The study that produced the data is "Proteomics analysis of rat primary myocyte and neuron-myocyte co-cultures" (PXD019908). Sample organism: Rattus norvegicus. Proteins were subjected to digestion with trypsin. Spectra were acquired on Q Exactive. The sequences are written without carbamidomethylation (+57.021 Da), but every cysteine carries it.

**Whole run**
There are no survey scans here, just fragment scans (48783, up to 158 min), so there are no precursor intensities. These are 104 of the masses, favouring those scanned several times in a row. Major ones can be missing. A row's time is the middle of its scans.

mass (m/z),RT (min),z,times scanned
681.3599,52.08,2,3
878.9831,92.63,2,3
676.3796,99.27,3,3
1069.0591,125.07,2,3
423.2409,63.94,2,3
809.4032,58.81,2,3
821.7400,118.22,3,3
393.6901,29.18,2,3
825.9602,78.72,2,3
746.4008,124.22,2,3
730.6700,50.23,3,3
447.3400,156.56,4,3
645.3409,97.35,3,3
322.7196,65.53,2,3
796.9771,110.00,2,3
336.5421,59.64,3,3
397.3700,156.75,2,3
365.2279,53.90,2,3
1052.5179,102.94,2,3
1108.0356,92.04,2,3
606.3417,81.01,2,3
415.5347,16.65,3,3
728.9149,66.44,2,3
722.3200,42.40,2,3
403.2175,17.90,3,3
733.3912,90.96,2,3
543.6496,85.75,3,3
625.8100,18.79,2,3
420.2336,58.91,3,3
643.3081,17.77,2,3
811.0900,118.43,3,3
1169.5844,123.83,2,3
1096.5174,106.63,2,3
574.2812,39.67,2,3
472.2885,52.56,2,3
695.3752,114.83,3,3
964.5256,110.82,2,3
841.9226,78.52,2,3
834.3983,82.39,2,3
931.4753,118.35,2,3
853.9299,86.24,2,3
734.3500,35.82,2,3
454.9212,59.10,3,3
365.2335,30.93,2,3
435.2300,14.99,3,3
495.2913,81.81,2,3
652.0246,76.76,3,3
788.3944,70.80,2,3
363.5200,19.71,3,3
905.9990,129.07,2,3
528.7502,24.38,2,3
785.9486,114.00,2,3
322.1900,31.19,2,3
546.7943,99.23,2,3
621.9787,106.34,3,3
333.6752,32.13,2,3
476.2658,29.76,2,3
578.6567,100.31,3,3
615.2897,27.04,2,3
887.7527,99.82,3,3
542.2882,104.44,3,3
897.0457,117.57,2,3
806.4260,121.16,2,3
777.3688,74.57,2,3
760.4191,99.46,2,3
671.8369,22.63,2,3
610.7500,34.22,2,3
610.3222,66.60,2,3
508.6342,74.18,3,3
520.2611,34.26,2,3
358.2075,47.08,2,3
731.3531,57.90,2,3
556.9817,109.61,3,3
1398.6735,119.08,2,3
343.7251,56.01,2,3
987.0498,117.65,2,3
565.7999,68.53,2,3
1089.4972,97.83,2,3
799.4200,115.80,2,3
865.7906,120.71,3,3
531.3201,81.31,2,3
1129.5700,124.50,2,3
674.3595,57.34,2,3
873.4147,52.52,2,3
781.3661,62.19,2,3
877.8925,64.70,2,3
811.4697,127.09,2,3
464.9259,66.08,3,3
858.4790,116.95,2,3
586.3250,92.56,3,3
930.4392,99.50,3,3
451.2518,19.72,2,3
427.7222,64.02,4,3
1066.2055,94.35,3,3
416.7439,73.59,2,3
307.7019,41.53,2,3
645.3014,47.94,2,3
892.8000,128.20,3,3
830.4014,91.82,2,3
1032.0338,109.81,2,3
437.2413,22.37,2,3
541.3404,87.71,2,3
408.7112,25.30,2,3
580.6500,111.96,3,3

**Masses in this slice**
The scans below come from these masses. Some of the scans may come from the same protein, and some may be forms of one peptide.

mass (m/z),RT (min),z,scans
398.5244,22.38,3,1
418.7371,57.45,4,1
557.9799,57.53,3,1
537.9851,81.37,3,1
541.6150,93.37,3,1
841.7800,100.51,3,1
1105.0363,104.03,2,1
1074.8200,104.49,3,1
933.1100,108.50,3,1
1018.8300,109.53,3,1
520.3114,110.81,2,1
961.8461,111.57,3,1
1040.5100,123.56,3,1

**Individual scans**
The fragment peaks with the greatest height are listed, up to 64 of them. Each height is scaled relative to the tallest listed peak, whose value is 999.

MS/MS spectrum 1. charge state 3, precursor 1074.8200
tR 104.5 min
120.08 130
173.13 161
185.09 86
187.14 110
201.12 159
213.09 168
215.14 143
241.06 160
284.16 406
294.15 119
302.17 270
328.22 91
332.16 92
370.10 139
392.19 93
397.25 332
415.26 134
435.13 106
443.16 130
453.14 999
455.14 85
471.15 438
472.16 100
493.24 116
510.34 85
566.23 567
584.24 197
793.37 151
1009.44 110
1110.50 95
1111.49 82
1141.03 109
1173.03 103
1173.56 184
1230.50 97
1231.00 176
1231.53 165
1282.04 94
Labelled peaks: -
Peptide matches: unidentified

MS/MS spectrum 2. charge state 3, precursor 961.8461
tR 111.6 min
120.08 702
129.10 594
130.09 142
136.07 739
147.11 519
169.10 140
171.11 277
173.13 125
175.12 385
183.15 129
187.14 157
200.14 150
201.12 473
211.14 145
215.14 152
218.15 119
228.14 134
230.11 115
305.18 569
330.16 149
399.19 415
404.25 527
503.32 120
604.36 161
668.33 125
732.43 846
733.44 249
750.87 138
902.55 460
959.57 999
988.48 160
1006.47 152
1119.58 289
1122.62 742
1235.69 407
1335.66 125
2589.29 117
Labelled peaks: 120.08 = immonium F | 129.10 = y(1)-H2O | 130.09 = y(1)-NH3 | 136.07 = immonium Y | 147.11 = y(1) | 171.11 = b(2) | 187.14 = int(TI-CO) | 200.14 = y(2)-H2O | 201.12 = y(2)-NH3 | 215.14 = int(TI) | 218.15 = y(2) | 228.14 = int(GGI) | 230.11 = int(GAT) | 305.18 = y(3) | 330.16 = int(ITD) | 404.25 = y(4) | 503.32 = y(5) | 604.36 = y(6) | 668.33 = b(12)^2 | 732.43 = y(8) | 959.57 = y(11) | 988.48 = b(9)-H2O | 1006.47 = b(9) | 1119.58 = b(10) | 1122.62 = y(12) | 1235.69 = y(13) | 1335.66 = b(12)
Peptide matches:
- VAFKEDTNTITDLSILYGGIGATVVSAK: 0.99

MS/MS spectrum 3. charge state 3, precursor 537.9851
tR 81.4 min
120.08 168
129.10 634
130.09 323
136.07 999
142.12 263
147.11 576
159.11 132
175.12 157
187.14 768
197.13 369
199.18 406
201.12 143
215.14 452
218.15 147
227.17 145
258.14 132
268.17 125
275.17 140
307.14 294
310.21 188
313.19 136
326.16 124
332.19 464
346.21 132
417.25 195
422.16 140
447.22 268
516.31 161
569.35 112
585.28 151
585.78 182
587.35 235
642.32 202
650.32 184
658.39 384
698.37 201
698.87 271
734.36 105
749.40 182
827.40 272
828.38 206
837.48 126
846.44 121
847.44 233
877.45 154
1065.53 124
Labelled peaks: 129.10 = y(1)-H2O | 130.09 = y(1)-NH3 | 147.11 = y(1) | 258.14 = y(2)-NH3 | 268.17 = int(PGL) | 275.17 = y(2) | 313.19 = int(SKP) | 346.21 = y(3) | 417.25 = y(4) | 516.31 = y(5) | 587.35 = y(6) | 658.39 = y(7) | 837.48 = b(9)-H2O
Peptide matches:
- TSKPGLLASVAAVAAQK: 0.90

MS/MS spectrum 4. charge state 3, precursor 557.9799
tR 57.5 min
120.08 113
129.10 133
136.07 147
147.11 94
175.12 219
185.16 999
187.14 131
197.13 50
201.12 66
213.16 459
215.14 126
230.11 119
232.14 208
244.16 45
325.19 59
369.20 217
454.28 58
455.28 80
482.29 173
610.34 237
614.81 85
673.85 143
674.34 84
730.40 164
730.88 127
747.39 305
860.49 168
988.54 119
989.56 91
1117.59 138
Labelled peaks: 175.12 = y(1) | 185.16 = a(2) | 187.14 = int(LT-CO) | 197.13 = int(LT-H2O) | 213.16 = b(2) | 215.14 = int(LT) | 230.11 = int(TQ) | 232.14 = y(2) | 369.20 = y(3) | 482.29 = y(4) | 610.34 = y(5) | 614.81 = y(10)-NH3^2 | 673.85 = y(11)^2 | 730.40 = y(12)^2 | 747.39 = y(6) | 860.49 = y(7) | 988.54 = y(8) | 1117.59 = y(9)
Peptide matches:
- LVLTQEQLHQLHGR: 0.99

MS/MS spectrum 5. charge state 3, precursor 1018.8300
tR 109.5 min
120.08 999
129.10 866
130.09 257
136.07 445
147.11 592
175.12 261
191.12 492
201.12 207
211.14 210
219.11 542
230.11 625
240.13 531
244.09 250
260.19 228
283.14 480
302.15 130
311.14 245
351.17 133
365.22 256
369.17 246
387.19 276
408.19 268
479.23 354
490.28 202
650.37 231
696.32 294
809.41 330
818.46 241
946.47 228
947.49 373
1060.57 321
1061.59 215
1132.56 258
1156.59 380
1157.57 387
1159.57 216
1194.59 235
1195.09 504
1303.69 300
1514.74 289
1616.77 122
Labelled peaks: 120.08 = immonium F | 129.10 = y(1)-H2O | 130.09 = y(1)-NH3 | 147.11 = y(1) | 240.13 = b(2)-H2O | 260.19 = y(2) | 365.22 = y(6)-H2O^2 | 369.17 = b(3)-H2O | 387.19 = b(3) | 490.28 = y(4) | 818.46 = y(7) | 947.49 = y(8) | 1060.57 = y(9) | 1303.69 = y(11) | 1514.74 = y(13)-NH3
Peptide matches:
- EKEFEETMDALQADIDQLEAEKTELK via the M+1 peak: 0.85
- another sequence or form: 0.15

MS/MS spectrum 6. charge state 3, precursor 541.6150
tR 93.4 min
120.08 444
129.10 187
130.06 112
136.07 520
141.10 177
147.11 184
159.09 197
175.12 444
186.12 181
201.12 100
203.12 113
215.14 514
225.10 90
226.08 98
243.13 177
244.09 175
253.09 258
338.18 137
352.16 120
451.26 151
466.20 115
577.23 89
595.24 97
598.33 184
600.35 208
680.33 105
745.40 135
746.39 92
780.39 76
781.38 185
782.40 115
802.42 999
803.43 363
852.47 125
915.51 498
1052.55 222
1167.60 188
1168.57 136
Labelled peaks: 120.08 = immonium F | 136.07 = immonium Y | 175.12 = y(1) | 215.14 = a(2) | 225.10 = int(DH-CO) | 243.13 = b(2) | 244.09 = int(EN) | 253.09 = int(DH) | 338.18 = y(2) | 352.16 = int(VDH) | 451.26 = y(3) | 466.20 = int(NVDH) | 598.33 = y(4) | 745.40 = y(5) | 746.39 = y(12)-H2O^2 | 802.42 = y(6) | 915.51 = y(7) | 1052.55 = y(8) | 1167.60 = y(9)
Peptide matches:
- IENVDHLGFFIYR: 0.99

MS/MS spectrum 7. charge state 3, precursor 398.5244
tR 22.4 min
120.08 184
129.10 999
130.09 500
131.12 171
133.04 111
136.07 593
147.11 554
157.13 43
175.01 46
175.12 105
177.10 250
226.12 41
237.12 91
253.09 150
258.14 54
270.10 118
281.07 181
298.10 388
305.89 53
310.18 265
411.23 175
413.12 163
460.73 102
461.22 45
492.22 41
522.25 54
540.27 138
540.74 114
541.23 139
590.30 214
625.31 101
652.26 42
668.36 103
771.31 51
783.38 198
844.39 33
Labelled peaks: 129.10 = y(1)-H2O | 130.09 = y(1)-NH3 | 133.04 = immonium C(cam) | 136.07 = immonium Y | 147.11 = y(1) | 253.09 = int(HD) | 258.14 = int(KE) | 270.10 = int(CH-CO) | 298.10 = int(CH) | 310.18 = y(2) | 411.23 = y(3) | 413.12 = int(CHD) | 460.73 = y(7)^2 | 522.25 = y(4)-H2O | 540.27 = y(4) | 540.74 = y(8)^2 | 668.36 = y(5) | 783.38 = y(6)
Peptide matches:
- LCHDKETYK: 0.99

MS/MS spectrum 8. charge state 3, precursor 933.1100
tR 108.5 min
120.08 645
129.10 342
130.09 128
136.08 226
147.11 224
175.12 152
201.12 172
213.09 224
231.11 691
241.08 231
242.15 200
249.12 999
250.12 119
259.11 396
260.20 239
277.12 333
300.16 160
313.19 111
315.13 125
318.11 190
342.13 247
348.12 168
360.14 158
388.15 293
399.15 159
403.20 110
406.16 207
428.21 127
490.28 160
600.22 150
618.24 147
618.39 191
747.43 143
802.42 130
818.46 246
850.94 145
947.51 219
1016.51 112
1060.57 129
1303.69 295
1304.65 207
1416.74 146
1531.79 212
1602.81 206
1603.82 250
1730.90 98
Labelled peaks: 120.08 = immonium F | 129.10 = y(1)-H2O | 130.09 = y(1)-NH3 | 147.11 = y(1) | 242.15 = int(LQ) | 249.12 = a(2) | 259.11 = b(2)-H2O | 260.20 = y(2) | 277.12 = b(2) | 300.16 = int(DAL) | 313.19 = int(ALQ) | 315.13 = int(QAD) | 318.11 = int(MDA) | 342.13 = int(EET-H2O) | 348.12 = int(TMD) | 360.14 = int(EET) | 388.15 = b(3)-H2O | 406.16 = b(3) | 428.21 = int(DALQ) | 490.28 = y(4) | 618.24 = b(5)-H2O | 618.39 = y(5) | 747.43 = y(6) | 818.46 = y(7) | 947.51 = y(8) | 1060.57 = y(9) | 1303.69 = y(11) | 1416.74 = y(12) | 1531.79 = y(13) | 1602.81 = y(14) | 1603.82 = y(14) M+1 | 1730.90 = y(15)
Peptide matches:
- EFEETMDALQADIDQLEAEKTELK via the M+1 peak: 0.99

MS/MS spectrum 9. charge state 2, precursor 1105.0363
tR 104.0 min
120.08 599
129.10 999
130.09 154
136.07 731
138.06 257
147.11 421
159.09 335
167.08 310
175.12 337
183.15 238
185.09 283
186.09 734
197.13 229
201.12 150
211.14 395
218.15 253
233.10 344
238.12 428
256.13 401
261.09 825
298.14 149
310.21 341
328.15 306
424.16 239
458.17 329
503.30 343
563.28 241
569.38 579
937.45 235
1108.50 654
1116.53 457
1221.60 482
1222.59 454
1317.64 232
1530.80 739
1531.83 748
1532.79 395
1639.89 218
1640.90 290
Labelled peaks: 129.10 = y(1)-H2O | 130.09 = y(1)-NH3 | 136.07 = immonium Y | 147.11 = y(1) | 233.10 = a(2) | 238.12 = int(PSA-H2O) | 256.13 = int(PSA) | 261.09 = b(2) | 310.21 = int(PLV) | 424.16 = b(3) | 563.28 = y(5) | 937.45 = y(8) | 1108.50 = y(10) | 1221.60 = y(11) | 1530.80 = y(14)
Peptide matches:
- MEYPSAPLVIGNTCLGLDMK: 0.90

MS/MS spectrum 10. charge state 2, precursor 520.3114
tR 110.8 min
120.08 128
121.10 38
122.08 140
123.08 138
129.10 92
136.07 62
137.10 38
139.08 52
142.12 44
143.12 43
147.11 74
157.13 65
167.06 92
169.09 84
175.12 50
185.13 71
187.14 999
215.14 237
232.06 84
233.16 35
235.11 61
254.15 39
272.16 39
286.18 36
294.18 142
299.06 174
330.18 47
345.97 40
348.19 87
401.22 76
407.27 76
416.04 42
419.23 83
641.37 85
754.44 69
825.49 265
Labelled peaks: 120.08 = immonium F | 129.10 = y(1)-H2O | 147.11 = y(1) | 157.13 = int(LA-CO) | 185.13 = int(LA) | 187.14 = a(2) | 215.14 = b(2) | 235.11 = int(SF) | 254.15 = int(AIS-H2O) | 272.16 = int(AIS) | 286.18 = b(3) | 294.18 = y(2) | 330.18 = int(ISF-H2O) | 348.19 = int(ISF) | 407.27 = y(3) | 419.23 = int(AISF) | 641.37 = y(5) | 825.49 = y(7)
Peptide matches:
- TLAISFLFK: 0.99

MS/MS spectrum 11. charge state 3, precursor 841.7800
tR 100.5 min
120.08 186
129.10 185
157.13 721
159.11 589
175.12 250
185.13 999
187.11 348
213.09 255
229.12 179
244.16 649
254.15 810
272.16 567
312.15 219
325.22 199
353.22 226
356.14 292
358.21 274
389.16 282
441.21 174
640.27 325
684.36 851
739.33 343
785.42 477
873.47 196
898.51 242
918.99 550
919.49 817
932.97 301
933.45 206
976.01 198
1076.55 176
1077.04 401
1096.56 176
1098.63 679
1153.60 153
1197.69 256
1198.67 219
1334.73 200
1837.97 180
Labelled peaks: 120.08 = immonium F | 129.10 = y(1)-H2O | 157.13 = a(2) | 159.11 = int(SV-CO) | 185.13 = b(2) | 187.11 = int(SV) | 229.12 = int(DI) | 244.16 = y(2) | 254.15 = b(3)-H2O | 272.16 = b(3) | 353.22 = b(4)-H2O | 356.14 = int(PEE) | 358.21 = y(3) | 389.16 = int(SVSD) | 441.21 = int(PTQN) | 640.27 = int(PEEFH) | 684.36 = y(6) | 785.42 = y(7) | 898.51 = y(8) | 918.99 = y(16)^2 | 919.49 = y(16)^2 M+1 | 1076.55 = y(19)^2 | 1077.04 = y(19)^2 M+1 | 1098.63 = y(10) | 1197.69 = y(11) | 1334.73 = y(12)
Peptide matches:
- IASVSDIPEEFHVSLLTPTQNPK via the M+1 peak: 0.99

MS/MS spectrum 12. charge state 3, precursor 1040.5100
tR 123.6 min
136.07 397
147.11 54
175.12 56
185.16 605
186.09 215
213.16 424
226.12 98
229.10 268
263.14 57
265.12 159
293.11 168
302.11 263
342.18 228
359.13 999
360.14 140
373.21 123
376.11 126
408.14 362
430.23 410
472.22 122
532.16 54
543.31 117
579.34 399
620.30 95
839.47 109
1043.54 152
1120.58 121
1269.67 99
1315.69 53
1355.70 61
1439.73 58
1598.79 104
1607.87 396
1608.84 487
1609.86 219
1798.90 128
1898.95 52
Labelled peaks: 136.07 = immonium Y | 147.11 = y(1) | 185.16 = a(2) | 213.16 = b(2) | 342.18 = int(PMI) | 373.21 = y(3) | 408.14 = int(YED) | 430.23 = y(4) | 543.31 = y(5) | 620.30 = b(5) | 1355.70 = y(12) | 1598.79 = y(14) | 1798.90 = y(16)
Peptide matches:
- IVYEDMEPMIVTVQDALQHESFIGPEK via the M+1 peak: 0.90

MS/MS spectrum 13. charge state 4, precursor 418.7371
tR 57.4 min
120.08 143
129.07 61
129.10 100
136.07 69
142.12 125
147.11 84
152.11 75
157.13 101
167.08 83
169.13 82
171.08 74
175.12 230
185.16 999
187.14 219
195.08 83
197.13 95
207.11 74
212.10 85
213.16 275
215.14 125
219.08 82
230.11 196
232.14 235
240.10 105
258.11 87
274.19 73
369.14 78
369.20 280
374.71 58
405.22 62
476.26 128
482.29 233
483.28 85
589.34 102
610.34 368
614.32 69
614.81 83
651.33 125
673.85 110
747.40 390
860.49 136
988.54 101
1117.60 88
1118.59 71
Same neutral mass as scan 4, at another charge and at about the same time. Recurring here: scan 4's y(3), y(4), y(5), y(6), y(7), y(8), y(9) and y(11)^2.
Labelled peaks: 175.12 = y(1) | 185.16 = a(2) | 187.14 = int(LT-CO) | 197.13 = int(LT-H2O) | 212.10 = int(TQ-H2O) | 213.16 = b(2) | 215.14 = int(LT) | 230.11 = int(TQ) | 232.14 = y(2) | 240.10 = int(QE-H2O) | 258.11 = int(QE) | 369.20 = y(3) | 482.29 = y(4) | 610.34 = y(5) | 614.32 = y(10)-H2O^2 | 614.81 = y(10)-NH3^2 | 673.85 = y(11)^2 | 747.40 = y(6) | 860.49 = y(7) | 988.54 = y(8) | 1117.60 = y(9)
Peptide matches:
- LVLTQEQLHQLHGR: 0.99

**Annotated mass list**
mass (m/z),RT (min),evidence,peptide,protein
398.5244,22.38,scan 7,LCHDKETYK,Itm2b
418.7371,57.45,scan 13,LVLTQEQLHQLHGR,Dctn1
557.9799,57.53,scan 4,LVLTQEQLHQLHGR,Dctn1
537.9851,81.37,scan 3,TSKPGLLASVAAVAAQK,Aox3
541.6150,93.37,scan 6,IENVDHLGFFIYR,Itm2b
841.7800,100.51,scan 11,IASVSDIPEEFHVSLLTPTQNPK via the M+1 peak,Aox3
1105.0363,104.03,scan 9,MEYPSAPLVIGNTCLGLDMK,Aox3
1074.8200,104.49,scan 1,unassigned,-
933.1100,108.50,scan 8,EFEETMDALQADIDQLEAEKTELK via the M+1 peak,Dctn1
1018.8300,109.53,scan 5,EKEFEETMDALQADIDQLEAEKTELK via the M+1 peak,Dctn1
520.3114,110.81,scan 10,TLAISFLFK,Aox3
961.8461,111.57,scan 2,VAFKEDTNTITDLSILYGGIGATVVSAK,Aox3
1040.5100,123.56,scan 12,IVYEDMEPMIVTVQDALQHESFIGPEK via the M+1 peak,Aox3

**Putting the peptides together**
- Scans 2, 3, 9, 10, 11 and 12: 6 peptides of Aldehyde oxidase 3 (Aox3, Q5QE80). These scans cover residues 257-276, 447-474, 516-524, 690-716, 806-822 and 1233-1255 of its 1334 residues.
- Scans 4, 5, 8 and 13: 3 peptides of Dynactin subunit 1 (Dctn1, P28023). These scans cover residues 1008-1033 and 1264-1277 of its 1280 residues.
- Scans 6 and 7: 2 peptides of Integral membrane protein 2B (Itm2b, Q5XIE8). These scans cover residues 209-230 of its 266 residues.